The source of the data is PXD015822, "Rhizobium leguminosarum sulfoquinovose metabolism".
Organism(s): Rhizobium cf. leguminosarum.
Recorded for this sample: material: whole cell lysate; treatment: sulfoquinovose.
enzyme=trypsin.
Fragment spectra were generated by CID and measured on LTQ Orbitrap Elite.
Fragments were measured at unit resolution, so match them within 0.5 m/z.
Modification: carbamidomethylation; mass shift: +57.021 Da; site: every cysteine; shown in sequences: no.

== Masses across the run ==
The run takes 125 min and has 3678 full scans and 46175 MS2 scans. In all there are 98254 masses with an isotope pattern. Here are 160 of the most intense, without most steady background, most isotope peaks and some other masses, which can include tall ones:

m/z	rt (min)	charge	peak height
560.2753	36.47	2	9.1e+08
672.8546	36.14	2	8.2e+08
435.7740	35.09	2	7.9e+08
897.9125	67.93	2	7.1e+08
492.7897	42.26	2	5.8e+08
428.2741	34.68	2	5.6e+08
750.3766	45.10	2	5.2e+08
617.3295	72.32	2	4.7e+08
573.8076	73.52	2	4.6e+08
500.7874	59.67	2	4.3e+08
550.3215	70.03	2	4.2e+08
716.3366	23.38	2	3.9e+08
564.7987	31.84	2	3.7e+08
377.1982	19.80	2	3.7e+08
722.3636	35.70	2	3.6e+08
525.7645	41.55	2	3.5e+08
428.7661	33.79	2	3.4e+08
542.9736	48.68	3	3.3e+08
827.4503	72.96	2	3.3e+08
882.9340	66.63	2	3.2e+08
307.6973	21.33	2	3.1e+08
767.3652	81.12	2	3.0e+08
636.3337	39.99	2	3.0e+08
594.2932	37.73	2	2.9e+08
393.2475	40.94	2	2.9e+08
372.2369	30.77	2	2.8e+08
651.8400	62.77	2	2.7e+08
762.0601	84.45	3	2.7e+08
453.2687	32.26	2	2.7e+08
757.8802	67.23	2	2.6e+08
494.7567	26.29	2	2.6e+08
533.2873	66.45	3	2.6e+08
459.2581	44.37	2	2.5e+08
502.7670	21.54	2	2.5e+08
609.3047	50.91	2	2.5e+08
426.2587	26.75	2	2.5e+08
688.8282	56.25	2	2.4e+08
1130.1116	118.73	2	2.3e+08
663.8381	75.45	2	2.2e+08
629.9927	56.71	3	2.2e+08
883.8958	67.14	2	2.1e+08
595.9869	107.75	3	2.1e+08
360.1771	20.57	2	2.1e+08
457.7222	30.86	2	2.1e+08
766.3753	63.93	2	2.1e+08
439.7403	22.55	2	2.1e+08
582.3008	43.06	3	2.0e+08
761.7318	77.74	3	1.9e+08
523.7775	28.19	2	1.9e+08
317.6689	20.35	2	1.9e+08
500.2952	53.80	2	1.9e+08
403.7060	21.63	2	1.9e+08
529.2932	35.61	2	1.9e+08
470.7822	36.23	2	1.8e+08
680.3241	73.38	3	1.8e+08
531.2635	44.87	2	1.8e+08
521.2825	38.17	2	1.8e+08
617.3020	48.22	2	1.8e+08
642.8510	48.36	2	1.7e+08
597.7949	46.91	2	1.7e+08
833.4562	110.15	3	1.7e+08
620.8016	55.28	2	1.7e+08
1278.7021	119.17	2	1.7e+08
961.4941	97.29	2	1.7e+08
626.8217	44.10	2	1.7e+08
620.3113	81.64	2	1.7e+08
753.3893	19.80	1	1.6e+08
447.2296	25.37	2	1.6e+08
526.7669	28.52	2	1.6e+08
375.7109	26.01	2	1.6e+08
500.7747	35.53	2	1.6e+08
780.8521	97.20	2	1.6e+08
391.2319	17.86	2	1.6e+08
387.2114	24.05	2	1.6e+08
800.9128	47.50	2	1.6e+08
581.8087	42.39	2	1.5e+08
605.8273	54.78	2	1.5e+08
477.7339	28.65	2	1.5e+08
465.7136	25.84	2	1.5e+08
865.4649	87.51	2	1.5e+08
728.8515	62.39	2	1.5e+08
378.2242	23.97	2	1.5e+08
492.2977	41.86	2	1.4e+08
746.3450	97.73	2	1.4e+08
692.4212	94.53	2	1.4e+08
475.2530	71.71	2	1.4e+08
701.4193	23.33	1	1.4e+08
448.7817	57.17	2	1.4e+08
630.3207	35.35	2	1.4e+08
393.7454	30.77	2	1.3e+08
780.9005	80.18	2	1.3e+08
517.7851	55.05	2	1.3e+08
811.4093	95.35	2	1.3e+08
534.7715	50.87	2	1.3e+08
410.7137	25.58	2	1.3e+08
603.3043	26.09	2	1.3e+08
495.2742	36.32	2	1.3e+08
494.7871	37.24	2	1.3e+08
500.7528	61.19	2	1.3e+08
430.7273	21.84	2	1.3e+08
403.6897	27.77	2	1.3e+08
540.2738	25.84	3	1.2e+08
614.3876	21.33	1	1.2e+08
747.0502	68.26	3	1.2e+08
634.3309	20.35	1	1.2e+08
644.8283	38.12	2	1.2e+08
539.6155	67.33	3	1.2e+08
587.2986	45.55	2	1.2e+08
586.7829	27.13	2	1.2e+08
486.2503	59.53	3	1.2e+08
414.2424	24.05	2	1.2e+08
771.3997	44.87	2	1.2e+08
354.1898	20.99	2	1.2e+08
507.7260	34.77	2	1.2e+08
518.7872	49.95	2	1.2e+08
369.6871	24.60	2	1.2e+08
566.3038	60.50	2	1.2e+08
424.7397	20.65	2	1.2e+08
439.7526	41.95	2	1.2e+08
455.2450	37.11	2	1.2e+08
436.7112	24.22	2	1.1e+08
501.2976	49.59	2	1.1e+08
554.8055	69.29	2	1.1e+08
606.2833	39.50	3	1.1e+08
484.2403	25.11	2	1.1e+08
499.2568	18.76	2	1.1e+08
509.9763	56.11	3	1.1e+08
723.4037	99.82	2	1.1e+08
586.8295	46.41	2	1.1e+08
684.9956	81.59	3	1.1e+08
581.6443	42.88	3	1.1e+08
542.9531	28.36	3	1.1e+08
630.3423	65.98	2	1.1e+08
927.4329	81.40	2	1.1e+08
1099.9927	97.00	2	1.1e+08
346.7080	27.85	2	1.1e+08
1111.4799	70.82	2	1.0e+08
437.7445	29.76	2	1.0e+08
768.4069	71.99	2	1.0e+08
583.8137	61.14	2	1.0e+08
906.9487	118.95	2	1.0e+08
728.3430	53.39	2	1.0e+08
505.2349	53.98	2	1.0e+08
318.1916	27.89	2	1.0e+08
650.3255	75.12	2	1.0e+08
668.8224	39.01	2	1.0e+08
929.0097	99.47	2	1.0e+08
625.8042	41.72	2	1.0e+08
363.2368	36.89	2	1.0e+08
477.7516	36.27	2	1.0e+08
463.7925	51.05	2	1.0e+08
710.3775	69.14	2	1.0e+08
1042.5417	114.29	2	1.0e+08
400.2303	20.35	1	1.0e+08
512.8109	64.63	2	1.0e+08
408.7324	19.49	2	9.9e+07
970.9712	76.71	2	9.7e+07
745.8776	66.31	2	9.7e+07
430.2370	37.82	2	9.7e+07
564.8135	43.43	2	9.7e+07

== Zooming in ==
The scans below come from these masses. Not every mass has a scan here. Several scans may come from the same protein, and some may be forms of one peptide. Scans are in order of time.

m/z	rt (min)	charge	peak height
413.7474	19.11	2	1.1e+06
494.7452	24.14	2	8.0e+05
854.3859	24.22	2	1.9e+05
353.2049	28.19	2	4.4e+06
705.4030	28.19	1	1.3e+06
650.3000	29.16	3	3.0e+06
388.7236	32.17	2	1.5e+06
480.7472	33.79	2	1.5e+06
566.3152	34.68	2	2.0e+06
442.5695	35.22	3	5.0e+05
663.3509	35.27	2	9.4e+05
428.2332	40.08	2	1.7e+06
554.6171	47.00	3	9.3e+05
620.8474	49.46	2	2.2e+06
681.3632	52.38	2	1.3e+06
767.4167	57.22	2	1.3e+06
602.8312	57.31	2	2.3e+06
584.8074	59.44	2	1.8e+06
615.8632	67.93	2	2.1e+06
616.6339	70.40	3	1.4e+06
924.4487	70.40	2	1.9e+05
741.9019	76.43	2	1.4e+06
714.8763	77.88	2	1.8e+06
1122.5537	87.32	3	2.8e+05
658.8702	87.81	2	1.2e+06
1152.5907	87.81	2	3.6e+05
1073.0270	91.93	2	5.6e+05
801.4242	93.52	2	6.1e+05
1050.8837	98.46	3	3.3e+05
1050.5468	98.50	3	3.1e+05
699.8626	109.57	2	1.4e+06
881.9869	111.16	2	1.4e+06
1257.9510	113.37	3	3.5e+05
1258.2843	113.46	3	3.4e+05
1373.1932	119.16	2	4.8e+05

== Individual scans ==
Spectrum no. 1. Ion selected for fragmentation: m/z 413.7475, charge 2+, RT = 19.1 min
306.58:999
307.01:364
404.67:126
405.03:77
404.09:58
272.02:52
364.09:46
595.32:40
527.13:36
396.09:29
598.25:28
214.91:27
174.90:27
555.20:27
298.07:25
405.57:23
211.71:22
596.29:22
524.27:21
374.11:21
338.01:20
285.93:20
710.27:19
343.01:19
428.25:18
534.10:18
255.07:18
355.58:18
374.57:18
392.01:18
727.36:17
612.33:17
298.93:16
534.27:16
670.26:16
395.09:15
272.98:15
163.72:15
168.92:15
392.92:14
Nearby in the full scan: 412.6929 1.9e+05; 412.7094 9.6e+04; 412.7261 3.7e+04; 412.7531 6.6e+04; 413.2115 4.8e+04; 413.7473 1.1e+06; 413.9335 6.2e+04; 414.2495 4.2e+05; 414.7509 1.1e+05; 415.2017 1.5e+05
Peak labels:
y1+ +R: 174.90
y2+ +P: 272.02
y5++ +ALR: 306.58
y6++ +D: 364.09
b2+ +VD: 214.91
b3+ +A: 285.93
b5+ +LR: 555.20
y4-NH3+: 524.27
y5-NH3+: 595.32
a5+: 527.13
precursor-H2O++: 404.67
Hits: {"VDALRPR": "98%"}
Protein: Protein ndvB (HLI17_05600, A0A7Y2R1U2, Rhizobium laguerreae)

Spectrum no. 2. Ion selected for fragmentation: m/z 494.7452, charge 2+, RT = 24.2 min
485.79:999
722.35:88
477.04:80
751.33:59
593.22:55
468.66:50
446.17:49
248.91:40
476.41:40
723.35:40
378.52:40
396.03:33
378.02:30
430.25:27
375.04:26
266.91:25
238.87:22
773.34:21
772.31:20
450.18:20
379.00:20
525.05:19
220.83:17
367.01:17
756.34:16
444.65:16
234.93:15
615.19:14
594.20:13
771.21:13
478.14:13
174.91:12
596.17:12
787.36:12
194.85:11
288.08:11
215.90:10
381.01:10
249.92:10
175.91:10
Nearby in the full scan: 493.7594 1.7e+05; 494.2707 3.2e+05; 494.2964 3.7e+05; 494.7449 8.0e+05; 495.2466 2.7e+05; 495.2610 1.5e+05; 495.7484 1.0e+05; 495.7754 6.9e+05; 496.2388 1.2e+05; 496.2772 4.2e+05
Peak labels:
y3+ +SIR: 375.04
y4+ +A: 446.17
y5+ +F: 593.22
y6+ +E: 722.35
y7++ +H: 430.25
b2+ +EH: 266.91
b3+ +E: 396.03
b2-H2O+: 248.91
b3-H2O+: 378.02
a2+: 238.87
precursor-H2O++: 485.79
y5+ iso1: 594.20
y6+ iso1: 723.35
Hits: {"EHEFASIR": "99%"}
Protein: Protein ndvB (HLI17_05600, A0A7Y2R1U2, Rhizobium laguerreae)

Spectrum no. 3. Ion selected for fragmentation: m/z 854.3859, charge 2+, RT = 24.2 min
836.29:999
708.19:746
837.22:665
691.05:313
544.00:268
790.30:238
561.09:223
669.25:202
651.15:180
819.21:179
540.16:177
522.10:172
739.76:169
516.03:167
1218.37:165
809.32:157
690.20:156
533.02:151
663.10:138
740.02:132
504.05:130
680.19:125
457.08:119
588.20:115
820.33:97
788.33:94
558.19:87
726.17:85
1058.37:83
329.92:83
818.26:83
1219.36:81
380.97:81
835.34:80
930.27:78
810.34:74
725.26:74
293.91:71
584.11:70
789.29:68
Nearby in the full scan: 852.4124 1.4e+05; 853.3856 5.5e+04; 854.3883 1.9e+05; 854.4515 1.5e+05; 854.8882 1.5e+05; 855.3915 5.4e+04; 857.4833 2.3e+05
Peak labels:
y8+: 930.27
y9+ +Q: 1058.37
y10+ +C: 1218.37
y12++ +FI: 739.76
y10+ iso1: 1219.36
Hits: {"TQFICQSCGTVHNR": "90%"}
Protein: DNA repair protein RadA (radA, A0A444HIK5, Rhizobium leguminosarum)

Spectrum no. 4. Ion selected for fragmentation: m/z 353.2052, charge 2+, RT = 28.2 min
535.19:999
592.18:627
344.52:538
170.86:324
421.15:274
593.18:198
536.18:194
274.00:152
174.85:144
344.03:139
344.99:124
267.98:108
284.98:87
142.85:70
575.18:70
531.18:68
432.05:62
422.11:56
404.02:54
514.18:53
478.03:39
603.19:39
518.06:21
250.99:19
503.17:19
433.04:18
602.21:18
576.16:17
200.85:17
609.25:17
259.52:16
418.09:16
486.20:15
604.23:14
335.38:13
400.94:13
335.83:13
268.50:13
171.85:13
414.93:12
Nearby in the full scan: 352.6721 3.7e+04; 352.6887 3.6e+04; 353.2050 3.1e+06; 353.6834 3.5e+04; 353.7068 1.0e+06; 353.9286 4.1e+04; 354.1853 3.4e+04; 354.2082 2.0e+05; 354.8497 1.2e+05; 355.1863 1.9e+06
Peak labels:
y1+ +R: 174.85
y2+ +V: 274.00
y3+ +F: 421.15
y4+ +G: 478.03
y5+ +G: 535.19
y6+ +G: 592.18
b2+ +LG: 170.86
b4+ +GG: 284.98
b5+ +F: 432.05
b6+ +V: 531.18
y5-NH3+: 518.06
y6-NH3+: 575.18
y5++ or b4-NH3+: 267.98
precursor-H2O++: 344.52
y3+ iso1: 422.11
b5+ iso1: 433.04
y5+ iso1: 536.18
y6-NH3+ iso1: 576.16
y6+ iso1: 593.18
Hits: {"LGGGFVR": "99%"}
Protein: DNA repair protein RadA (radA, A0A444HIK5, Rhizobium leguminosarum)

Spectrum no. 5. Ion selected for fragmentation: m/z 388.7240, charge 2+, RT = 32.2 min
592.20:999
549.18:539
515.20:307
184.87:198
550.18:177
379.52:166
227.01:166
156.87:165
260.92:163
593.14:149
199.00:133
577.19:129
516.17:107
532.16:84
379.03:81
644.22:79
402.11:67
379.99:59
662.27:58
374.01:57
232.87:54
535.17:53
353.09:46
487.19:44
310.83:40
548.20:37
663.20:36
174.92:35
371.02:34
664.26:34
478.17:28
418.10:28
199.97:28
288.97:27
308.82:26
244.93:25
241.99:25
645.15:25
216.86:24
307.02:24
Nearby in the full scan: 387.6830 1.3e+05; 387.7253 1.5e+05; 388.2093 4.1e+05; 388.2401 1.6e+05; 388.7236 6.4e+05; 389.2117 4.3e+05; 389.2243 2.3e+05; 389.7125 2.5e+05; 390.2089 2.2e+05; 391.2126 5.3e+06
Against scan 4, the neutral mass is about 71.04 Da heavier. Shared peaks include scan 4's y1+, y4+, y5+ and y6+. Moved by the same mass: that scan's b2+ to 241.99 (b3+ here).
Peak labels:
y1+ +R: 174.92
y4+ +GFV: 478.17
y5+ +G: 535.17
y6+ +G: 592.20
b2+ +AL: 184.87
b3+ +G: 241.99
a2+ or y1-H2O+: 156.87
precursor-H2O++: 379.52
y6+ iso1: 593.14
Hits: {"ALGGGFVR": "98%"}
Protein: DNA repair protein RadA (radA, A0A444HIK5, Rhizobium leguminosarum)

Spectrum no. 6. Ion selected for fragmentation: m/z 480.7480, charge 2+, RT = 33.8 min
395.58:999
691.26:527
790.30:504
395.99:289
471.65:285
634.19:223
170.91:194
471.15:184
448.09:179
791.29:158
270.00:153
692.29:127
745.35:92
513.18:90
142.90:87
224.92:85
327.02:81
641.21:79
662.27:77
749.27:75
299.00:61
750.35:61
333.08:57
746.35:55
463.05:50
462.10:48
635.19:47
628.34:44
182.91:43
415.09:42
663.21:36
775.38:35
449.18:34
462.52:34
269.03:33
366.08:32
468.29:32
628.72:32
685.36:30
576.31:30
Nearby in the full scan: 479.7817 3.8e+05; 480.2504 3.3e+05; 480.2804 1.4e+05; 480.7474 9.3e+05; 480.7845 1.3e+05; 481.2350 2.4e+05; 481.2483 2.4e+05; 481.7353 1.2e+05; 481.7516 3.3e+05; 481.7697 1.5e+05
Peak labels:
y3+ +SAR: 333.08
y4+ +D: 448.09
y5+ +W: 634.19
y6+ +G: 691.26
y7+ +V: 790.30
y7++: 395.58
b2+ +AV: 170.91
b3+ +V: 270.00
b4+ +G: 327.02
b5+ +W: 513.18
b6+ +D: 628.34
a2+: 142.90
precursor-H2O++: 471.65
y4+ iso1: 449.18
y5+ iso1: 635.19
y6+ iso1: 692.29
y7+ iso1: 791.29
Hits: {"AVVGWDSAR": "99%"}
Protein: DNA repair protein RadA (radA, A0A444HIK5, Rhizobium leguminosarum)

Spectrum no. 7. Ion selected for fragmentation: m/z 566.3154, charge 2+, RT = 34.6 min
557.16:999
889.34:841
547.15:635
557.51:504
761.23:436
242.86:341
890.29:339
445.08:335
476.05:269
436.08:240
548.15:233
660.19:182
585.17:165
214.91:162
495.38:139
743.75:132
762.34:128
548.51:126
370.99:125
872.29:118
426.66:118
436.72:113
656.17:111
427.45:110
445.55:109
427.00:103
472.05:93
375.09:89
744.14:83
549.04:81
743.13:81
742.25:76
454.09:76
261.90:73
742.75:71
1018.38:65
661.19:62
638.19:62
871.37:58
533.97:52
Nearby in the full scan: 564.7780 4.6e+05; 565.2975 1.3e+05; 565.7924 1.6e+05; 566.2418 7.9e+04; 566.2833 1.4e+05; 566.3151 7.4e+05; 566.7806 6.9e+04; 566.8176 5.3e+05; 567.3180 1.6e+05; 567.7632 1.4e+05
Peak labels:
y2+ +DK: 261.90
y3+ +I: 375.09
y4+ +T: 476.05
y5+ +A: 547.15
y6+ +I: 660.19
y7+ +T: 761.23
y8+ +Q: 889.34
y8++: 445.08
y9+ +E: 1018.38
b2+ +LE: 242.86
b3+ +Q: 370.99
b4+ +T: 472.05
b5+ +I: 585.17
b6+ +A: 656.17
y7-NH3+: 744.14
y8-H2O+: 871.37
y8-NH3+: 872.29
y8-H2O++: 436.08
b4-H2O+: 454.09
b6-H2O+: 638.19
a2+: 214.91
precursor-H2O++: 557.16
y5+ iso1: 548.15
y6+ iso1: 661.19
y7+ iso1: 762.34
y8+ iso1: 890.29
Hits: {"LEQTIATIDK": "99%"}
Protein: Protein ndvB (HLI17_05600, A0A7Y2R1U2, Rhizobium laguerreae)

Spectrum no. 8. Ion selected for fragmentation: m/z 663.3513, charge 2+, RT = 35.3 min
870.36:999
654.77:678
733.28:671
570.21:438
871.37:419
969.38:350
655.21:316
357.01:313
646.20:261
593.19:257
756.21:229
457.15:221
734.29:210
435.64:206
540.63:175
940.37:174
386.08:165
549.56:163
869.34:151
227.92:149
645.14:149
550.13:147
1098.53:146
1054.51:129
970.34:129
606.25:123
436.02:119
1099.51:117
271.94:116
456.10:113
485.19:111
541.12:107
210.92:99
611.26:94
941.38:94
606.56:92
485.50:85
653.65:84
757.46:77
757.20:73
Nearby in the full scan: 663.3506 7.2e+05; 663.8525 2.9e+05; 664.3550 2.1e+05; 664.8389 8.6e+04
Peak labels:
y2+ +PR: 271.94
y3+ +N: 386.08
y4+ +A: 457.15
y5+ +L: 570.21
y6+ +Y: 733.28
y7+ +H: 870.36
y8+ +V: 969.38
y8++: 485.19
y9+ +E: 1098.53
y10++ +L: 606.25
b2+ +NL: 227.92
b3+ +E: 357.01
b4+ +V: 456.10
b5+ +H: 593.19
b6+ +Y: 756.21
b7+ +L: 869.34
b8+ +A: 940.37
b9+ +N: 1054.51
b2-NH3+: 210.92
y7++ or b7++: 435.64
precursor-NH3++: 655.21
y6+ iso1: 734.29
b6+ iso1: 757.20
y7+ iso1: 871.37
b8+ iso1: 941.38
y8+ iso1: 970.34
y9+ iso1: 1099.51
Hits: {"NLEVHYLANPR": "99%"}
Protein: Protein ndvB (HLI17_05600, A0A7Y2R1U2, Rhizobium laguerreae)

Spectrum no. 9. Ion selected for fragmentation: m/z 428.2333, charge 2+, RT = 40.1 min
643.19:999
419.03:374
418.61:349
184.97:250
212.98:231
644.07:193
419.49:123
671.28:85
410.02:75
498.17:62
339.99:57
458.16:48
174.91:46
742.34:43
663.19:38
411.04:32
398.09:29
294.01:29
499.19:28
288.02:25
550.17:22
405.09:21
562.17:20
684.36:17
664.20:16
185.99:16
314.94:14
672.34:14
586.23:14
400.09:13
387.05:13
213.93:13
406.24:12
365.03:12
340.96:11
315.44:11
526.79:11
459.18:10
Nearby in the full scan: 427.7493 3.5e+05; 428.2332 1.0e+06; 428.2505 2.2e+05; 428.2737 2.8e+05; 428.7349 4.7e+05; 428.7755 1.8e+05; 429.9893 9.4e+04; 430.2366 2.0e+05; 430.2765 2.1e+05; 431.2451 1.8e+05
Peak labels:
y2+ +FK: 294.01
y5+ +GYE: 643.19
y6+ +V: 742.34
b2+ +LV: 212.98
b5+ +GYE: 562.17
a2+: 184.97
precursor-H2O++: 419.03
y5+ iso1: 644.07
Hits: {"LVGYEFK": "90%"}
Protein: Protein ndvB (HLI17_05600, A0A7Y2R1U2, Rhizobium laguerreae)

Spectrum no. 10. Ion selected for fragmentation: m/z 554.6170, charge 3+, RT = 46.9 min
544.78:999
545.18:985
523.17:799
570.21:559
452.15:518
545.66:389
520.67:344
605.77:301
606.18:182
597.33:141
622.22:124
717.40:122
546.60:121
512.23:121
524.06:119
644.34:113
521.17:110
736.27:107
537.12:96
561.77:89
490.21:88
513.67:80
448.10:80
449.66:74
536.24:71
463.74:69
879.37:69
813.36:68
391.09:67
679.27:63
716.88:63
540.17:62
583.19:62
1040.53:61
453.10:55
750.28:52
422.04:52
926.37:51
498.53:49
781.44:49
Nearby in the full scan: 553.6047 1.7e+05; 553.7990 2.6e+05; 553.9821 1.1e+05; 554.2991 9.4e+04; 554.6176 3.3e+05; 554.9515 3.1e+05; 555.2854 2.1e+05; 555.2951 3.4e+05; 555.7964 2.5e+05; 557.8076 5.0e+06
Peak labels:
y4+: 452.15
y5+ +A: 523.17
y6+ +V: 622.22
y7+ +N: 736.27
b7+: 813.36
b8+ +L: 926.37
b8++: 463.74
b9+ +N: 1040.53
b9++: 520.67
b10++ +V: 570.21
b11++ +A: 605.77
b9-NH3++ or b9-H2O++: 512.23
b10-NH3++ or b10-H2O++: 561.77
y4+ iso1: 453.10
y5+ iso1: 524.06
Hits: {"LGQHDVYLNVAGGYR": "90%"}
Protein: DNA repair protein RadA (radA, A0A444HIK5, Rhizobium leguminosarum)

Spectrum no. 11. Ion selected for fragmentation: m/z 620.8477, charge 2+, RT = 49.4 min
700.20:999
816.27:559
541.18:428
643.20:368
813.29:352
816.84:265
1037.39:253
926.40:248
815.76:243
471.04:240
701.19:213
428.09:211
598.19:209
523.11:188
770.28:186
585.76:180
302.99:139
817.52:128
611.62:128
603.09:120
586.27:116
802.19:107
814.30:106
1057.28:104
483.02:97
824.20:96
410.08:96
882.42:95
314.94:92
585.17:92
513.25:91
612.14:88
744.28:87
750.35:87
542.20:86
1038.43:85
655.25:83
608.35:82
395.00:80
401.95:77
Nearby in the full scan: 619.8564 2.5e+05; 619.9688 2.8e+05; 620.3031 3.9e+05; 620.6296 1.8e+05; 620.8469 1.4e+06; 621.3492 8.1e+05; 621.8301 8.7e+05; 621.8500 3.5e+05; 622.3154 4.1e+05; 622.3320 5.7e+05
Peak labels:
y5+: 471.04
y6+ +D: 586.27
y7+ +G: 643.20
y8+ +G: 700.20
y9+ +I: 813.29
y10+ +L: 926.40
b4+: 314.94
b5+ +L: 428.09
b6+ +I: 541.18
b7+ +G: 598.19
b8+ +G: 655.25
b9+ +D: 770.28
b12+ +PGI: 1037.39
b5-H2O+: 410.08
b6-H2O+: 523.11
y11++ or a6+: 513.25
precursor-H2O++: 611.62
b6+ iso1: 542.20
y8+ iso1: 701.19
y9+ iso1: 814.30
b12+ iso1: 1038.43
Hits: {"GSAVLIGGDPGIGK": "99%"}
Protein: DNA repair protein RadA (radA, A0A444HIK5, Rhizobium leguminosarum)

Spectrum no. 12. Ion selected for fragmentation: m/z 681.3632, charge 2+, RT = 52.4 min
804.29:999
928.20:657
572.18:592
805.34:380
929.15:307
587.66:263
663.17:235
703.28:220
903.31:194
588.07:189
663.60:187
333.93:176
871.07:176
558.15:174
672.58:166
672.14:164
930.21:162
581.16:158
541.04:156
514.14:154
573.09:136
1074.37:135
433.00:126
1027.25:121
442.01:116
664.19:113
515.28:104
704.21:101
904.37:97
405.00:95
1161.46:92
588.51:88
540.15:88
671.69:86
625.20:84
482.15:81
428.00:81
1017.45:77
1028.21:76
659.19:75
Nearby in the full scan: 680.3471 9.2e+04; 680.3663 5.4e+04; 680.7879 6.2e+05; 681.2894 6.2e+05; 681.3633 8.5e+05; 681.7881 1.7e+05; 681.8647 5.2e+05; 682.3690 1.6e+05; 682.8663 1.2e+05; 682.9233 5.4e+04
Peak labels:
y5+: 572.18
y6+ +M: 703.28
y7+ +T: 804.29
y8+ +V: 903.31
y9+ +N: 1017.45
y11+ +SG: 1161.46
y11++: 581.16
b6+: 558.15
b7+ +T: 659.19
b5-NH3+: 442.01
b6-H2O+: 540.15
b6-NH3+: 541.04
b11+ or y10+: 1074.37
precursor-H2O++: 672.14
y5+ iso1: 573.09
y6+ iso1: 704.21
y7+ iso1: 805.34
y8+ iso1: 904.37
Hits: {"LSSGNVTMGNIIR": "99%"}
Protein: Protein ndvB (HLI17_05600, A0A7Y2R1U2, Rhizobium laguerreae)

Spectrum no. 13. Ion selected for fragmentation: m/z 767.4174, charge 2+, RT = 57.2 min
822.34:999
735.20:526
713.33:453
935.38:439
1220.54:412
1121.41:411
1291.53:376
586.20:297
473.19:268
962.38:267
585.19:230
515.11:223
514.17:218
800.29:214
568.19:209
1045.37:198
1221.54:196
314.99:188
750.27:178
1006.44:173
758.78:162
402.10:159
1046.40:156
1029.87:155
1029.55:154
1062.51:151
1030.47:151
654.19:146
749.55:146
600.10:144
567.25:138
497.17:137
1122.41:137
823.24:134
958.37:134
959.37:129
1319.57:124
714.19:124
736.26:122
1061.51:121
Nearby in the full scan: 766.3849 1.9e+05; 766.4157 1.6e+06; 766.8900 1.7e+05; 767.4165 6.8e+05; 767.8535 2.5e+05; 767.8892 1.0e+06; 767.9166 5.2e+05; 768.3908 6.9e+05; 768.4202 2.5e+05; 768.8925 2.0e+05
Peak labels:
y3+ +QVR: 402.10
y4+ +A: 473.19
y9+: 958.37
y10+ +S: 1045.37
y12++ +YV: 654.19
b9+: 962.38
b10+ +V: 1061.51
y10+ iso1: 1046.40
Hits: {"IIYVSGEEAVAQVR": "90%"}
Protein: DNA repair protein RadA (radA, A0A444HIK5, Rhizobium leguminosarum)

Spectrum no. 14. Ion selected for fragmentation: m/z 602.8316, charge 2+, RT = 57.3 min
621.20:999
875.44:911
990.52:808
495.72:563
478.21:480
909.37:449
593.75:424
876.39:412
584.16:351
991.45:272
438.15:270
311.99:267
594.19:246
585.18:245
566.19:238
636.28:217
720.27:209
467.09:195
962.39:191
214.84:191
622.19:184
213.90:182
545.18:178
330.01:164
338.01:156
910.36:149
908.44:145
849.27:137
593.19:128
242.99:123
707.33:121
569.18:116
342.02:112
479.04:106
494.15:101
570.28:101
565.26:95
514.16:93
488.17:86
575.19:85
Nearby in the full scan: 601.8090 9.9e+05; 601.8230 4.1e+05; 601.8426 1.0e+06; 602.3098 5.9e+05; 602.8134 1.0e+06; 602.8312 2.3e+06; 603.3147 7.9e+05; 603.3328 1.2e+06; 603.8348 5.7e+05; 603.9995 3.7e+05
Peak labels:
y4+: 494.15
y5+ +A: 565.26
y6+ +A: 636.28
y7+ +A: 707.33
y9+ +PA: 875.44
y9++: 438.15
y10+ +D: 990.52
y10++: 495.72
b2+ +LT: 214.84
b3+ +D: 330.01
b6+ +PAA: 569.18
y2-NH3+: 242.99
b3-H2O+: 311.99
precursor-H2O++: 593.75
y9+ iso1: 876.39
y10+ iso1: 991.45
Hits: {"LTDPAAAAAYLK": "99%"}
Protein: Protein ndvB (HLI17_05600, A0A7Y2R1U2, Rhizobium laguerreae)

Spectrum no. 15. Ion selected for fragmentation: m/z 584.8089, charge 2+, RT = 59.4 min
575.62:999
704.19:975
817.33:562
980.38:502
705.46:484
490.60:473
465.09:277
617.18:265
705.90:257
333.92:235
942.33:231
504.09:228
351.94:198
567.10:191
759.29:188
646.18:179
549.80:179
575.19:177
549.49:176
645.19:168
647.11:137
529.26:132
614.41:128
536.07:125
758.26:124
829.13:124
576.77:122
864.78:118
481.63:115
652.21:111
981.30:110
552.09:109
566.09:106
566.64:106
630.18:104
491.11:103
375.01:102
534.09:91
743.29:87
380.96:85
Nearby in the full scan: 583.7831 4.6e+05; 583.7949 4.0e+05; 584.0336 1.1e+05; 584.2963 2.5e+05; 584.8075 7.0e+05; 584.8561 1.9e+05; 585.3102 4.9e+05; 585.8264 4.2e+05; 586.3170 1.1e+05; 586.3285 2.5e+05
Peak labels:
y3+ +DIK: 375.01
y4+ +E: 504.09
y5+ +I: 617.18
y6+ +S: 704.19
y7+ +L: 817.33
y8+ +Y: 980.38
y8++: 490.60
b3+ +STY: 351.94
b4+ +L: 465.09
b5+ +S: 552.09
b3-H2O+: 333.92
b5-H2O+: 534.09
precursor-H2O++: 575.62
y8+ iso1: 981.30
Hits: {"STYLSIEDIK": "99%"}
Protein: Protein ndvB (HLI17_05600, A0A7Y2R1U2, Rhizobium laguerreae)

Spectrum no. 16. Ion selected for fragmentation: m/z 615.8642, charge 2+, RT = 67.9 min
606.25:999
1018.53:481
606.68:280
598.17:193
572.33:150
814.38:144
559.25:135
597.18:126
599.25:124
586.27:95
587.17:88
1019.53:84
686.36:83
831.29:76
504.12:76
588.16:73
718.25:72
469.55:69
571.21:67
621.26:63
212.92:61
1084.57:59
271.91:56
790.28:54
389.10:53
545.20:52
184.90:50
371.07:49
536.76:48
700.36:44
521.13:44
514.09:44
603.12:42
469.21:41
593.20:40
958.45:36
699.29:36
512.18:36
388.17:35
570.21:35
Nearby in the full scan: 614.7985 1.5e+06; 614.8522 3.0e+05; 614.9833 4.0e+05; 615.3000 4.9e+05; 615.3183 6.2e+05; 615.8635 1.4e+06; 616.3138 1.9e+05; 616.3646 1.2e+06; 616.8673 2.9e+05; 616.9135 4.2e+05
Peak labels:
y4+: 388.17
y6+ +AL: 572.33
y7+ +N: 686.36
y8+ +Q: 814.38
y10+ +GF: 1018.53
y11++ +V: 559.25
b5+: 545.20
b11+: 1084.57
precursor-H2O++: 606.68
y10+ iso1: 1019.53
Hits: {"IVGFQNALAAVK": "99%"}
Protein: Protein ndvB (HLI17_05600, A0A7Y2R1U2, Rhizobium laguerreae)

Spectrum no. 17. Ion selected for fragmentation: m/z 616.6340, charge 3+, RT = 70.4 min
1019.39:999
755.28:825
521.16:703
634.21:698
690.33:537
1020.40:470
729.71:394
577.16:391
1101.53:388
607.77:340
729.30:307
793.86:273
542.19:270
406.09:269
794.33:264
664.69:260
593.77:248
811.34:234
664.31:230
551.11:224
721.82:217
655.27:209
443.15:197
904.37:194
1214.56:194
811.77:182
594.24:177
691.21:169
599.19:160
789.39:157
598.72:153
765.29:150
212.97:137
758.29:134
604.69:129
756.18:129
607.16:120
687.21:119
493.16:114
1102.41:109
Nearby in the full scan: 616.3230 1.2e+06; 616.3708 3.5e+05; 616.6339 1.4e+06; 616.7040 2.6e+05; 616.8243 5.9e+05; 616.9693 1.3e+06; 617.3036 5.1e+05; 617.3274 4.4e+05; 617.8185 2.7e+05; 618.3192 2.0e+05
Peak labels:
y4+: 406.09
y5+ +D: 521.16
y6+ +L: 634.21
y14++: 811.34
b4+: 542.19
b9+: 1101.53
b9++: 551.11
b10+ +I: 1214.56
b10++: 607.77
b11++ +L: 664.69
b12++ +D: 721.82
b13++ +S: 765.29
b14++ +G: 793.86
y7-H2O+: 729.30
b10-H2O++: 598.72
b11-H2O++: 655.27
b9+ iso1: 1102.41
Hits: {"LLWEHSDYGILDSGSR": "99%"}
Protein: Protein ndvB (HLI17_05600, A0A7Y2R1U2, Rhizobium laguerreae)

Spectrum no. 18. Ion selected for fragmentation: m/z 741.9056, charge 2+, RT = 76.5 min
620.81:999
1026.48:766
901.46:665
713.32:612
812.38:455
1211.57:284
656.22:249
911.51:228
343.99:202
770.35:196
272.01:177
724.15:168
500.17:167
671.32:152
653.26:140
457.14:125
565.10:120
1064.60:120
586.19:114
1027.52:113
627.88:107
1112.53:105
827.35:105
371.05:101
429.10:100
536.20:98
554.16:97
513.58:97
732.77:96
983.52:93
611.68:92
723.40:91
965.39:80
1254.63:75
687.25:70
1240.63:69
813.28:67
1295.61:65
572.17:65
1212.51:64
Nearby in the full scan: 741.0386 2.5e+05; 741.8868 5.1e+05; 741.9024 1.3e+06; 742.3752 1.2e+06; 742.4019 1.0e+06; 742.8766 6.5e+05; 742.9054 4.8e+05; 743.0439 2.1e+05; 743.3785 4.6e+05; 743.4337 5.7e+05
Peak labels:
y2+ +PR: 272.01
y3+ +V: 371.05
y4+ +E: 500.17
y6+ +GV: 656.22
y7+ +G: 713.32
y8+ +V: 812.38
y9+ +V: 911.51
y12+ +PTM: 1240.63
y12++: 620.81
b5+: 572.17
b6+ +V: 671.32
b7+ +V: 770.35
b8+ +G: 827.35
b10+ +GV: 983.52
b11+ +E: 1112.53
b12+ +V: 1211.57
b5-H2O+: 554.16
b6-H2O+: 653.26
b10-H2O+: 965.39
precursor-H2O++: 732.77
y8+ iso1: 813.28
b12+ iso1: 1212.51
Hits: {"ELPTMVVGGVEVPR": "99%"}
Protein: Protein ndvB (HLI17_05600, A0A7Y2R1U2, Rhizobium laguerreae)

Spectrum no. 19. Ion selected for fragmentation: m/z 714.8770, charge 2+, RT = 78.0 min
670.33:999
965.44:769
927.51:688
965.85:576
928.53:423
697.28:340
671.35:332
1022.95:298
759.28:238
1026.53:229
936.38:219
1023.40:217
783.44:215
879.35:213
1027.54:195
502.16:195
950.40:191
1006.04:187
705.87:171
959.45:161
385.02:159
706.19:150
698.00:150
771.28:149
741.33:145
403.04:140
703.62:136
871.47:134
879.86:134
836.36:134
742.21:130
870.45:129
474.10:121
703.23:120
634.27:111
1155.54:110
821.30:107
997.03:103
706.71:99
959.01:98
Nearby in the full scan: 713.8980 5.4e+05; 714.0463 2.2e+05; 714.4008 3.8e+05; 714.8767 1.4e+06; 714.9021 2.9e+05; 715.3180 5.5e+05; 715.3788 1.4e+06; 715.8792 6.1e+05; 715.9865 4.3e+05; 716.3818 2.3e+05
Peak labels:
y6+: 670.33
y7+ +L: 783.44
y8+ +S: 870.45
y9+ +G: 927.51
y10+ +V: 1026.53
y11+ +E: 1155.54
b3+ +WSE: 403.04
b4+ +V: 502.16
b7+ +GSL: 759.28
b3-H2O+: 385.02
b7-H2O+: 741.33
a4+: 474.10
precursor-H2O++: 705.87
y6+ iso1: 671.35
y9+ iso1: 928.53
Hits: {"WSEVGSLPDLVAR": "99%"}
Protein: DNA repair protein RadA (radA, A0A444HIK5, Rhizobium leguminosarum)

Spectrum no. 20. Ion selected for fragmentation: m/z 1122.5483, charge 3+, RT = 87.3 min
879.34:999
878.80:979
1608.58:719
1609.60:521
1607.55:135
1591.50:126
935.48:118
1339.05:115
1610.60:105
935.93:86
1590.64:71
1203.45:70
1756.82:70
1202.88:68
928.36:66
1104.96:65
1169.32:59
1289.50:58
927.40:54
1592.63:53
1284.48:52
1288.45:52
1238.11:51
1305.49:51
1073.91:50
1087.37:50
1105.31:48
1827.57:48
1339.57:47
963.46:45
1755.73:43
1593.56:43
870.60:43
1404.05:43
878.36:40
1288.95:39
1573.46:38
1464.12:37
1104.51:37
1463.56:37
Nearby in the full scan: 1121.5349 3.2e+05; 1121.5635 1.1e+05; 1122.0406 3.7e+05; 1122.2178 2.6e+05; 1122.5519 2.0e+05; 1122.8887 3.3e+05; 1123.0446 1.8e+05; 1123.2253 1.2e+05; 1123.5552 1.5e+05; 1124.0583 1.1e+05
Peak labels:
y9+: 963.46
y16+: 1756.82
y16++: 879.34
y17++ +L: 935.48
b13-H2O+: 1591.50
Hits: {"YFETFTTAEQN(deam)YLPPDNIQETPHVIVAAR": "25%", "YFETFTTAEQNYLPPDNIQETPHVIVAAR picked at isotope +1": "25%", "YFETFTTAEQ(deam)NYLPPDNIQETPHVIVAAR": "20%", "YFETFTTAEQNYLPPDN(deam)IQETPHVIVAAR": "5%", "none of these": "25%"}
Protein: Protein ndvB (HLI17_05600, A0A7Y2R1U2, Rhizobium laguerreae), if the peptide is right

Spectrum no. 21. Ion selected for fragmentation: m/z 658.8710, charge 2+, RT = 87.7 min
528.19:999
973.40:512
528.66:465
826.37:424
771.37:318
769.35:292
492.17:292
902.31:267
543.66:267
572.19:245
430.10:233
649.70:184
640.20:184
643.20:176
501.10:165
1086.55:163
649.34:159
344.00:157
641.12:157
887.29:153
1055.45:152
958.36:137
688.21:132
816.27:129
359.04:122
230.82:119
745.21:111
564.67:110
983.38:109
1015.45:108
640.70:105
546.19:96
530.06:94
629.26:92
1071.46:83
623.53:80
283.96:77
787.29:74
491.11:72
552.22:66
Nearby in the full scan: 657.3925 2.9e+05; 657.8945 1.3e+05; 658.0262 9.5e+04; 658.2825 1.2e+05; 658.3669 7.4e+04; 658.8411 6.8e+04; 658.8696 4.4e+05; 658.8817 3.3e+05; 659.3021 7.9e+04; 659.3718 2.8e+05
Peak labels:
y3+ +LAR: 359.04
y4+ +A: 430.10
y5+ +A: 501.10
y6+ +A: 572.19
y7+ +A: 643.20
y8+ +Q: 771.37
y9+ +M: 902.31
y10+ +L: 1015.45
y11++ +L: 564.67
b5+: 546.19
b7+ +QA: 745.21
b8+ +A: 816.27
b9+ +A: 887.29
b10+ +A: 958.36
b11+ +L: 1071.46
b3-H2O+: 283.96
b5-H2O+: 528.19
precursor-H2O++: 649.70
Hits: {"STLLMQAAAALAR": "99%"}
Protein: DNA repair protein RadA (radA, A0A444HIK5, Rhizobium leguminosarum)

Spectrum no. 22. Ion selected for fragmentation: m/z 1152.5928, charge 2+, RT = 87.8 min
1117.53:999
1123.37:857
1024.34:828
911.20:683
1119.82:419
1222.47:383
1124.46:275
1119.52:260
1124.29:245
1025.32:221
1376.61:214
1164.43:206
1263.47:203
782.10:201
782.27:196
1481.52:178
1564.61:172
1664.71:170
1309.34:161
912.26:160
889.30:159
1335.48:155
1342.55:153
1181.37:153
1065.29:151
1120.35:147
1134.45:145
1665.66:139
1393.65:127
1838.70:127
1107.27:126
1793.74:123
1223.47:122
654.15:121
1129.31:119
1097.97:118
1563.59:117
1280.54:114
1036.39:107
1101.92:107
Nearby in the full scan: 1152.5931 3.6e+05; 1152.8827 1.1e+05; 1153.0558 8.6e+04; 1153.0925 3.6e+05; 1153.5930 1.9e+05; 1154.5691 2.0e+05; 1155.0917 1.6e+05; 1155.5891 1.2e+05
Peak labels:
y5+: 654.15
y6+ +Q: 782.10
y7+ +E: 911.20
y8+ +I: 1024.34
y9+ +V: 1123.37
y10+ +V: 1222.47
y11+ +L: 1335.48
y13+ +NN: 1563.59
y14+ +T: 1664.71
b12+: 1181.37
b13+ +V: 1280.54
b14+ +I: 1393.65
b11-NH3+: 1065.29
b12-NH3+: 1164.43
b13-NH3+: 1263.47
b14-NH3+: 1376.61
y7+ iso1: 912.26
y8+ iso1: 1025.32
y9+ iso1: 1124.29
y10+ iso1: 1223.47
y14+ iso1: 1665.66
Hits: {"GGGILNQTNNLVVIEQMNYAR": "99%"}
Protein: Protein ndvB (HLI17_05600, A0A7Y2R1U2, Rhizobium laguerreae)

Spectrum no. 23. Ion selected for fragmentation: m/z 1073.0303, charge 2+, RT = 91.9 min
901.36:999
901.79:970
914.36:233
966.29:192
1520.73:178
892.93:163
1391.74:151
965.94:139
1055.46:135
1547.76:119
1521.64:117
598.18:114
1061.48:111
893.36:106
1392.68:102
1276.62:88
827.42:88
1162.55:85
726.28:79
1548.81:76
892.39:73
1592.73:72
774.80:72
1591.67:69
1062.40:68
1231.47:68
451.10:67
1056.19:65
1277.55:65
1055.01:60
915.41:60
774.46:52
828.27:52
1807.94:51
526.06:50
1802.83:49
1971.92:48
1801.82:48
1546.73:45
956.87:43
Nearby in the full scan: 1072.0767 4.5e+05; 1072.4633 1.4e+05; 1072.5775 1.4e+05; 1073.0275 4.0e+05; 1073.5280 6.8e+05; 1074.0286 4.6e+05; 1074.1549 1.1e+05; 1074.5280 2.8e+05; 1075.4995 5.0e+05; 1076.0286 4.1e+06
Peak labels:
y3+ +LYR: 451.10
y4+ +F: 598.18
y6+ +TQ: 827.42
y7+ +S: 914.36
y8+ +F: 1061.48
y9+ +T: 1162.55
y10+ +N: 1276.62
y11+ +D: 1391.74
y12+ +E: 1520.73
y13+ +A: 1591.67
y15+ +PL: 1801.82
y15++: 901.36
y16++ +E: 965.94
b11+: 1231.47
b14+ +STQ: 1547.76
b16+ +FL: 1807.94
y15-H2O++: 892.39
y16-H2O++: 956.87
y6+ iso1: 828.27
y7+ iso1: 915.41
y8+ iso1: 1062.40
y10+ iso1: 1277.55
y11+ iso1: 1392.68
y12+ iso1: 1521.64
b14+ iso1: 1548.81
y13+ iso1: 1592.73
y15+ iso1: 1802.83
Hits: {"TLEPLAEDNTFSTQFLYR": "99%"}
Protein: Protein ndvB (HLI17_05600, A0A7Y2R1U2, Rhizobium laguerreae)

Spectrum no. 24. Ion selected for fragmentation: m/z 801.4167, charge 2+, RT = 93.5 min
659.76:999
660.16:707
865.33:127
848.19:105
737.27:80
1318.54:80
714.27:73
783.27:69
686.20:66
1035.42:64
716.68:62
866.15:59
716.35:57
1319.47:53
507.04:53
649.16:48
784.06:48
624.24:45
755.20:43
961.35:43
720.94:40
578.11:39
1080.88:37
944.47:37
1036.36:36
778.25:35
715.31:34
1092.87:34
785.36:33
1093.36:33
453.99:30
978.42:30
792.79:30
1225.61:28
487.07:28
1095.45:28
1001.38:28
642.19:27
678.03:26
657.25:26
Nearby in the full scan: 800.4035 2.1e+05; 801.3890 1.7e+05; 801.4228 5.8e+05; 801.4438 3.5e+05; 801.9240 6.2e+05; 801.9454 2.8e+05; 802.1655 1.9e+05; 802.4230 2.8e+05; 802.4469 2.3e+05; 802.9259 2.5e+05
Peak labels:
y4+: 507.04
y5+ +A: 578.11
y6+ +A: 649.16
y7+ +E: 778.25
y8+ +S: 865.33
y9+ +I: 978.42
y10+ +G: 1035.42
y12+ +PW: 1318.54
y12++: 659.76
y13++ +I: 716.35
b6+: 624.24
b7+ +I: 737.27
b11+: 1095.45
y8-NH3+: 848.19
y9-NH3+: 961.35
y8+ iso1: 866.15
y10+ iso1: 1036.36
y12+ iso1: 1319.47
Hits: {"LGIPWGISEAAFNAR": "90%"}
Protein: Protein ndvB (HLI17_05600, A0A7Y2R1U2, Rhizobium laguerreae)

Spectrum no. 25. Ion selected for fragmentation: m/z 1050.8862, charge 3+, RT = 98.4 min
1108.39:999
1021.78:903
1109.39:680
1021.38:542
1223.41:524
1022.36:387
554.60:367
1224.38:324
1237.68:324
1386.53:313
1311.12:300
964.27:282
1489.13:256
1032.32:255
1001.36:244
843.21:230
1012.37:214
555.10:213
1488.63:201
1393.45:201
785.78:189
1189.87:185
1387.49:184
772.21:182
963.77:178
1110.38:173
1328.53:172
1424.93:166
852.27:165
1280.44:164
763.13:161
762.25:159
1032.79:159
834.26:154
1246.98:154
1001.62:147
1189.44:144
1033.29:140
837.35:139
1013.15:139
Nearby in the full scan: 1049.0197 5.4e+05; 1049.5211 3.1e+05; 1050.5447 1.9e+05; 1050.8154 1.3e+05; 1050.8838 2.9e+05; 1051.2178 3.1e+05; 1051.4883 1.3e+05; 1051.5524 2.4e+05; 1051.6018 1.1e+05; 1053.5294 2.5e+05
Peak labels:
y6+: 772.21
y7+ +A: 843.21
y10+ +PPA: 1108.39
y10++: 554.60
y11+ +D: 1223.41
y12+ +Y: 1386.53
y15++ +ASQ: 837.35
y26++: 1393.45
b8+: 762.25
b19++: 964.27
b20++ +D: 1021.78
b24++: 1189.87
b26++ +LE: 1311.12
b29++ +NLQ: 1488.63
b20-H2O++: 1012.37
y10+ iso1: 1109.39
y11+ iso1: 1224.38
y12+ iso1: 1387.49
Hits: {"GLGHNAVIAPYASLLASQYDPPAALENLQR picked at isotope +1": "80%", "GLGHN(deam)AVIAPYASLLASQYDPPAALENLQR": "10%"}
A deamidated peptide is hard to tell from a heavier isotope of the unmodified one.
Protein: Protein ndvB (HLI17_05600, A0A7Y2R1U2, Rhizobium laguerreae)

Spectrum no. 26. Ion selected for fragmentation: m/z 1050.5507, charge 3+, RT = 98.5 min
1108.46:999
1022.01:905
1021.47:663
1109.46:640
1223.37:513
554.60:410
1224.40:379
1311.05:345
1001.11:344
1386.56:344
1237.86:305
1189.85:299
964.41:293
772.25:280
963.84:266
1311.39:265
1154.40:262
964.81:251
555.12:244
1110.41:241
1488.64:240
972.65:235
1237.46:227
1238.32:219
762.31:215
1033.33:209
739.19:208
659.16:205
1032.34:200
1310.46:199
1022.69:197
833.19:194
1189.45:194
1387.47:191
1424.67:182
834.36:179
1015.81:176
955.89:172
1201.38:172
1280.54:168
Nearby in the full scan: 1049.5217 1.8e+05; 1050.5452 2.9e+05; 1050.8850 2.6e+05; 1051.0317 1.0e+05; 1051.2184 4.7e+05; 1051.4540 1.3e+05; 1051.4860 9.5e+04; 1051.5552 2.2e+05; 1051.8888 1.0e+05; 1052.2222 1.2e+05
Peak labels:
y5+: 659.16
y6+ +L: 772.25
y10+: 1108.46
y10++: 554.60
y11+ +D: 1223.37
y12+ +Y: 1386.56
b8+: 762.31
b9+ +A: 833.19
b15++: 739.19
b19++: 964.41
b20++ +D: 1022.01
b23++ +PPA: 1154.40
b24++ +A: 1189.85
b26++ +LE: 1311.05
b28++ +NL: 1424.67
b29++ +Q: 1488.64
y10+ iso1: 1109.46
y11+ iso1: 1224.40
y12+ iso1: 1387.47
Hits: {"GLGHNAVIAPYASLLASQYDPPAALENLQR": "90%"}
Protein: Protein ndvB (HLI17_05600, A0A7Y2R1U2, Rhizobium laguerreae)

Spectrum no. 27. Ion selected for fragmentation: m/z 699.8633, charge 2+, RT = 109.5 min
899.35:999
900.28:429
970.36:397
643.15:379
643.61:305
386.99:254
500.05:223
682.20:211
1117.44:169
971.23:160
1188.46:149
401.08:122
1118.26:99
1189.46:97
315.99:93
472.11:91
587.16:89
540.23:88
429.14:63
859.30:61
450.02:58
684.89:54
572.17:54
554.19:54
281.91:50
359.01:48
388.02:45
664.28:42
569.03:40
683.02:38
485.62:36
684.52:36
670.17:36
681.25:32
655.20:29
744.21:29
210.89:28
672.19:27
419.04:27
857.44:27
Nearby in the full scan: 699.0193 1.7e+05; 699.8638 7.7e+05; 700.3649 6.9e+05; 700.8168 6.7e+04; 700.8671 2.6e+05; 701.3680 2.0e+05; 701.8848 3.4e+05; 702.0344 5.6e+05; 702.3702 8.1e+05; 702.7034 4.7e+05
Peak labels:
y4+: 540.23
y5+ +D: 655.20
y7+ +PF: 899.35
y7++: 450.02
y8+ +A: 970.36
y8++: 485.62
y9+ +F: 1117.44
y10+ +A: 1188.46
y11++ +P: 643.15
b2+ +LP: 210.89
b4+ +AF: 429.14
b5+ +A: 500.05
b7+ +PF: 744.21
b8+ +D: 859.30
a4+: 401.08
a5+: 472.11
y7+ iso1: 900.28
y8+ iso1: 971.23
y9+ iso1: 1118.26
y10+ iso1: 1189.46
Hits: {"LPAFAPFDFFAR": "99%"}
Protein: Protein ndvB (HLI17_05600, A0A7Y2R1U2, Rhizobium laguerreae)

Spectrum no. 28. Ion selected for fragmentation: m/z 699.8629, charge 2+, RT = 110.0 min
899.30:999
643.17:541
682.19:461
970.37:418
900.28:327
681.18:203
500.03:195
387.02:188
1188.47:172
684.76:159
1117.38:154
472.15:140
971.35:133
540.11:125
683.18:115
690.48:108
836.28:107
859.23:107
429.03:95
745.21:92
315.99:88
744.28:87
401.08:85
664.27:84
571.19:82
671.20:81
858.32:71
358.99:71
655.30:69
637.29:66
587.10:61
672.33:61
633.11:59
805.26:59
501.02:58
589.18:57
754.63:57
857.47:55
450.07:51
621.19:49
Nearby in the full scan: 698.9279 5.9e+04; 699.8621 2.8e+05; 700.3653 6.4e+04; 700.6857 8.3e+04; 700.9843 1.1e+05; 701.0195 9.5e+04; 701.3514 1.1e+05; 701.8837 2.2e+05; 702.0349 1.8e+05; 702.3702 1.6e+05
The same precursor as scan 27. Shared peaks include scan 27's y4+, y5+, y7+, y7++, y8+, y9+, y10+ and y11++.
Peak labels:
y4+: 540.11
y5+ +D: 655.30
y7+ +PF: 899.30
y7++: 450.07
y8+ +A: 970.37
y9+ +F: 1117.38
y10+ +A: 1188.47
y11++ +P: 643.17
b4+: 429.03
b5+ +A: 500.03
b7+ +PF: 744.28
b8+ +D: 859.23
y5-H2O+: 637.29
a4+: 401.08
a5+: 472.15
precursor-H2O++: 690.48
b5+ iso1: 501.02
y7+ iso1: 900.28
y8+ iso1: 971.35
Hits: {"LPAFAPFDFFAR": "99%"}
Protein: Protein ndvB (HLI17_05600, A0A7Y2R1U2, Rhizobium laguerreae)

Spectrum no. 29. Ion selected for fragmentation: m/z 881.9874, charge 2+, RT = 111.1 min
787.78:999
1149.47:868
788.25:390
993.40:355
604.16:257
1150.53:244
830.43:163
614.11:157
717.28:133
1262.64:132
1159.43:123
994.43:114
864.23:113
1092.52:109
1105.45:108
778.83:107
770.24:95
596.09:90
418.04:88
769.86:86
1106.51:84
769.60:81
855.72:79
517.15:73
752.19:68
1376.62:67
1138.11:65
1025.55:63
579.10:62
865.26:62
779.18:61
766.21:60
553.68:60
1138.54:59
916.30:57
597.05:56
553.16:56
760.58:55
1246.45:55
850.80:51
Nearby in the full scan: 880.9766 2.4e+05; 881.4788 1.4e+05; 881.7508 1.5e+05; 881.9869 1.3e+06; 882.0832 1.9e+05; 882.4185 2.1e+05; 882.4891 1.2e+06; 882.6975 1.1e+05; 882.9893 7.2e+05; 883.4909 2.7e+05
Peak labels:
y4+: 418.04
y5+ +V: 517.15
y6+ +S: 604.16
y7+ +L: 717.28
y8+ +L: 830.43
y9+ +Y: 993.40
y10+ +V: 1092.52
y11+ +G: 1149.47
y12+ +I: 1262.64
y13+ +N: 1376.62
y15++ +PT: 787.78
b6+: 614.11
b8+ +GV: 770.24
b11+ +YLL: 1159.43
b12+ +S: 1246.45
y15-H2O++: 778.83
b6-H2O+: 596.09
b8-H2O+: 752.19
b9-NH3+: 916.30
y9+ iso1: 994.43
y11+ iso1: 1150.53
Hits: {"TSPTNIGVYLLSVVSGR": "99%"}
Protein: Protein ndvB (HLI17_05600, A0A7Y2R1U2, Rhizobium laguerreae)

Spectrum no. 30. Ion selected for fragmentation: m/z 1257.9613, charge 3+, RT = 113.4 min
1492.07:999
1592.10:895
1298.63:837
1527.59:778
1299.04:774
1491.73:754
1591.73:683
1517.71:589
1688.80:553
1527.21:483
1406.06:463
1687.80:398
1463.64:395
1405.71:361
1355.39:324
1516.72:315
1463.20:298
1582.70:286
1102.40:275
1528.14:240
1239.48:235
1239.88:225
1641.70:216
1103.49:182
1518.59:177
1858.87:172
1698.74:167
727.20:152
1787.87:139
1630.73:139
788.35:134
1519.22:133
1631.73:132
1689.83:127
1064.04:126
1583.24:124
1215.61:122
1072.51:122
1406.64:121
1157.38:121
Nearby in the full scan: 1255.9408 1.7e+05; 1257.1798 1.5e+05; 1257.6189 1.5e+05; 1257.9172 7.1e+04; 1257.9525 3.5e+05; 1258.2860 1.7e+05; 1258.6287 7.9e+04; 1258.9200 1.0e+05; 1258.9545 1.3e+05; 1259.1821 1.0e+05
Peak labels:
y9+: 1072.51
y17++: 1064.04
y22++: 1298.63
y23++ +I: 1355.39
y24++ +T: 1406.06
y25++ +D: 1463.64
y26++ +G: 1492.07
y27++ +A: 1527.59
y28++ +E: 1592.10
y29++ +V: 1641.70
y30++ +D: 1698.74
b12-H2O+: 1157.38
y21-H2O++ or y21-NH3++: 1239.48
y13-NH3+ or y28-H2O++: 1582.70
Hits: {"TTATDVEAGDTITPAAEWLLDNHYIVEEAIQEVR picked at isotope +1": "90%"}
Protein: Protein ndvB (HLI17_05600, A0A7Y2R1U2, Rhizobium laguerreae)

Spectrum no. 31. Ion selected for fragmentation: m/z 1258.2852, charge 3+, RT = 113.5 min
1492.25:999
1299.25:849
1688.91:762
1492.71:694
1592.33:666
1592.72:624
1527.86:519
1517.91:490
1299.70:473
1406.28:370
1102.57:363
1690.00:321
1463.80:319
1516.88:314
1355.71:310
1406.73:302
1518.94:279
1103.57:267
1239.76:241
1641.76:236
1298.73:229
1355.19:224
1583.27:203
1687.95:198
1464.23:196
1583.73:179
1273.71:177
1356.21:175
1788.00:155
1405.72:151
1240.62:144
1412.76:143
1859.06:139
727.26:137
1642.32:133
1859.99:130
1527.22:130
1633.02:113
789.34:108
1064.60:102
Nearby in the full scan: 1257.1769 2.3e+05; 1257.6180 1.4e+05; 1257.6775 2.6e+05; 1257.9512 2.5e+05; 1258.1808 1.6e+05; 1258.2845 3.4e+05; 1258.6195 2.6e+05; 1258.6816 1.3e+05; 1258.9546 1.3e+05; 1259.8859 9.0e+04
Peak labels:
y17++: 1064.60
y22++: 1299.25
y23++ +I: 1355.71
y24++ +T: 1406.28
y25++ +D: 1463.80
y26++ +G: 1492.25
y27++ +A: 1527.86
y28++ +E: 1592.33
y29++ +V: 1641.76
b8+: 789.34
y21-H2O++: 1239.76
y28-H2O++: 1583.27
y29-H2O++: 1633.02
Hits: {"TTATDVEAGDTITPAAEWLLDN(deam)HYIVEEAIQEVR picked at isotope +1": "45%", "TTATDVEAGDTITPAAEWLLDNHYIVEEAIQ(deam)EVR picked at isotope +1": "40%", "none of these": "15%"}
Protein: Protein ndvB (HLI17_05600, A0A7Y2R1U2, Rhizobium laguerreae)

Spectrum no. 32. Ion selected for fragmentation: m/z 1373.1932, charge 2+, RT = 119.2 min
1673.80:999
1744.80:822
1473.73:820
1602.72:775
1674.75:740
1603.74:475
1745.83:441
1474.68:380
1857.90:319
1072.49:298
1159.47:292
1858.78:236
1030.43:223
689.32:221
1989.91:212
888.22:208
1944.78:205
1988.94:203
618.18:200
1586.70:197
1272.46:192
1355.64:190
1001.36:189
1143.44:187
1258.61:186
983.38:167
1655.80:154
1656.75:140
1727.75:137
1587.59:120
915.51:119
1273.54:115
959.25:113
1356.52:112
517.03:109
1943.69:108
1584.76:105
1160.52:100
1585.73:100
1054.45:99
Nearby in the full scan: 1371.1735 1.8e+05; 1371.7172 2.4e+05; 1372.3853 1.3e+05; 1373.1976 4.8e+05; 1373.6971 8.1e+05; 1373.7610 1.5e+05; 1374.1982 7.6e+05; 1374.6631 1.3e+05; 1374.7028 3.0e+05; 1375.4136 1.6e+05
Peak labels:
y5+: 517.03
y6+ +T: 618.18
y7+ +A: 689.32
y9+ +IL: 915.51
y10+ +D: 1030.43
y11+ +E: 1159.47
y12+ +V: 1258.61
y14+ +TN: 1473.73
y15+ +E: 1602.72
y16+ +A: 1673.80
y17+ +A: 1744.80
y18+ +L: 1857.90
y19+ +M: 1988.94
b9+: 888.22
b10+ +L: 1001.36
b11+ +A: 1072.49
b12+ +A: 1143.44
b13+ +E: 1272.46
b16+ +TNV: 1586.70
y15-H2O+: 1584.76
y16-H2O+: 1655.80
y17-NH3+: 1727.75
b10-H2O+: 983.38
b11-H2O+: 1054.45
y13-NH3+ or b14-H2O+: 1355.64
y11+ iso1: 1160.52
b13+ iso1: 1273.54
y14+ iso1: 1474.68
b16+ iso1: 1587.59
y15+ iso1: 1603.74
y16+ iso1: 1674.75
y17+ iso1: 1745.83
y18+ iso1: 1858.78
y19+ iso1: 1989.91
Hits: {"LAAADTDVMLAAETNVEDILATLAEGK": "99%"}
Protein: DNA repair protein RadA (radA, A0A444HIK5, Rhizobium leguminosarum)

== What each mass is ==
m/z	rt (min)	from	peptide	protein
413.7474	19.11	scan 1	VDALRPR	Protein ndvB (A0A7Y2R1U2)
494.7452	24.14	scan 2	EHEFASIR	Protein ndvB (A0A7Y2R1U2)
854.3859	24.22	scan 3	TQFICQSCGTVHNR	radA
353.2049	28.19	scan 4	LGGGFVR	radA
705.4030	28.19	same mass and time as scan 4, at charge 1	LGGGFVR	radA
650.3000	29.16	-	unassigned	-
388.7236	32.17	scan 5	ALGGGFVR	radA
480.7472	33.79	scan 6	AVVGWDSAR	radA
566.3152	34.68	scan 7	LEQTIATIDK	Protein ndvB (A0A7Y2R1U2)
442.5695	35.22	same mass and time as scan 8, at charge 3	NLEVHYLANPR	Protein ndvB (A0A7Y2R1U2)
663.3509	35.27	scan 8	NLEVHYLANPR	Protein ndvB (A0A7Y2R1U2)
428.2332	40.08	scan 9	LVGYEFK	Protein ndvB (A0A7Y2R1U2)
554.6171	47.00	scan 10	LGQHDVYLNVAGGYR	radA
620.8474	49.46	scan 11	GSAVLIGGDPGIGK	radA
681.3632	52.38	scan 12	LSSGNVTMGNIIR	Protein ndvB (A0A7Y2R1U2)
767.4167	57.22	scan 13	IIYVSGEEAVAQVR	radA
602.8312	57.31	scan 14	LTDPAAAAAYLK	Protein ndvB (A0A7Y2R1U2)
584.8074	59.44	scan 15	STYLSIEDIK	Protein ndvB (A0A7Y2R1U2)
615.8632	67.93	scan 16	IVGFQNALAAVK	Protein ndvB (A0A7Y2R1U2)
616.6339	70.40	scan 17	LLWEHSDYGILDSGSR	Protein ndvB (A0A7Y2R1U2)
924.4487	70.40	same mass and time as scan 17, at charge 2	LLWEHSDYGILDSGSR	Protein ndvB (A0A7Y2R1U2)
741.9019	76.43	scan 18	ELPTMVVGGVEVPR	Protein ndvB (A0A7Y2R1U2)
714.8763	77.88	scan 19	WSEVGSLPDLVAR	radA
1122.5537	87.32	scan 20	YFETFTTAEQN(deam)YLPPDNIQETPHVIVAAR (only a guess)	Protein ndvB (A0A7Y2R1U2), if the peptide is right
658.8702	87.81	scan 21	STLLMQAAAALAR	radA
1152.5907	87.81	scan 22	GGGILNQTNNLVVIEQMNYAR	Protein ndvB (A0A7Y2R1U2)
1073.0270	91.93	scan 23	TLEPLAEDNTFSTQFLYR	Protein ndvB (A0A7Y2R1U2)
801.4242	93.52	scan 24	LGIPWGISEAAFNAR	Protein ndvB (A0A7Y2R1U2)
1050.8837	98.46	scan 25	GLGHNAVIAPYASLLASQYDPPAALENLQR picked at isotope +1 (uncertain)	Protein ndvB (A0A7Y2R1U2)
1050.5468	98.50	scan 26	GLGHNAVIAPYASLLASQYDPPAALENLQR	Protein ndvB (A0A7Y2R1U2)
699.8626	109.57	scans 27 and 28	LPAFAPFDFFAR	Protein ndvB (A0A7Y2R1U2)
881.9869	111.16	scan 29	TSPTNIGVYLLSVVSGR	Protein ndvB (A0A7Y2R1U2)
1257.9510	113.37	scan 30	TTATDVEAGDTITPAAEWLLDNHYIVEEAIQEVR picked at isotope +1	Protein ndvB (A0A7Y2R1U2)
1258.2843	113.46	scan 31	TTATDVEAGDTITPAAEWLLDN(deam)HYIVEEAIQEVR picked at isotope +1 (uncertain)	Protein ndvB (A0A7Y2R1U2)
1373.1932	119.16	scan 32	LAAADTDVMLAAETNVEDILATLAEGK	radA

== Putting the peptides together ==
- Scans 1, 2, 7, 8, 9, 12, 14, 15, 16, 17, 18, 22, 23, 24, 25, 26, 27, 28, 29, 30 and 31: 18 peptides of Protein ndvB (HLI17_05600, A0A7Y2R1U2, Rhizobium laguerreae). These scans cover residues 27-36, 50-61, 75-108, 118-131, 212-241, 278-290, 313-328, 472-478, 507-517, 1036-1052, 1066-1075, 1169-1180, 1182-1189, 1244-1250, 1356-1376, 1378-1392 and 1413-1442 of its 2839 residues. Scan 20 may belong here too.
- Scans 3, 4, 5, 6, 10, 11, 13, 19, 21 and 32: 10 peptides of DNA repair protein RadA (radA, A0A444HIK5, Rhizobium leguminosarum). These scans cover residues 6-19, 81-115, 120-133, 139-165, 325-333, 349-363 and 440-452 of its 466 residues.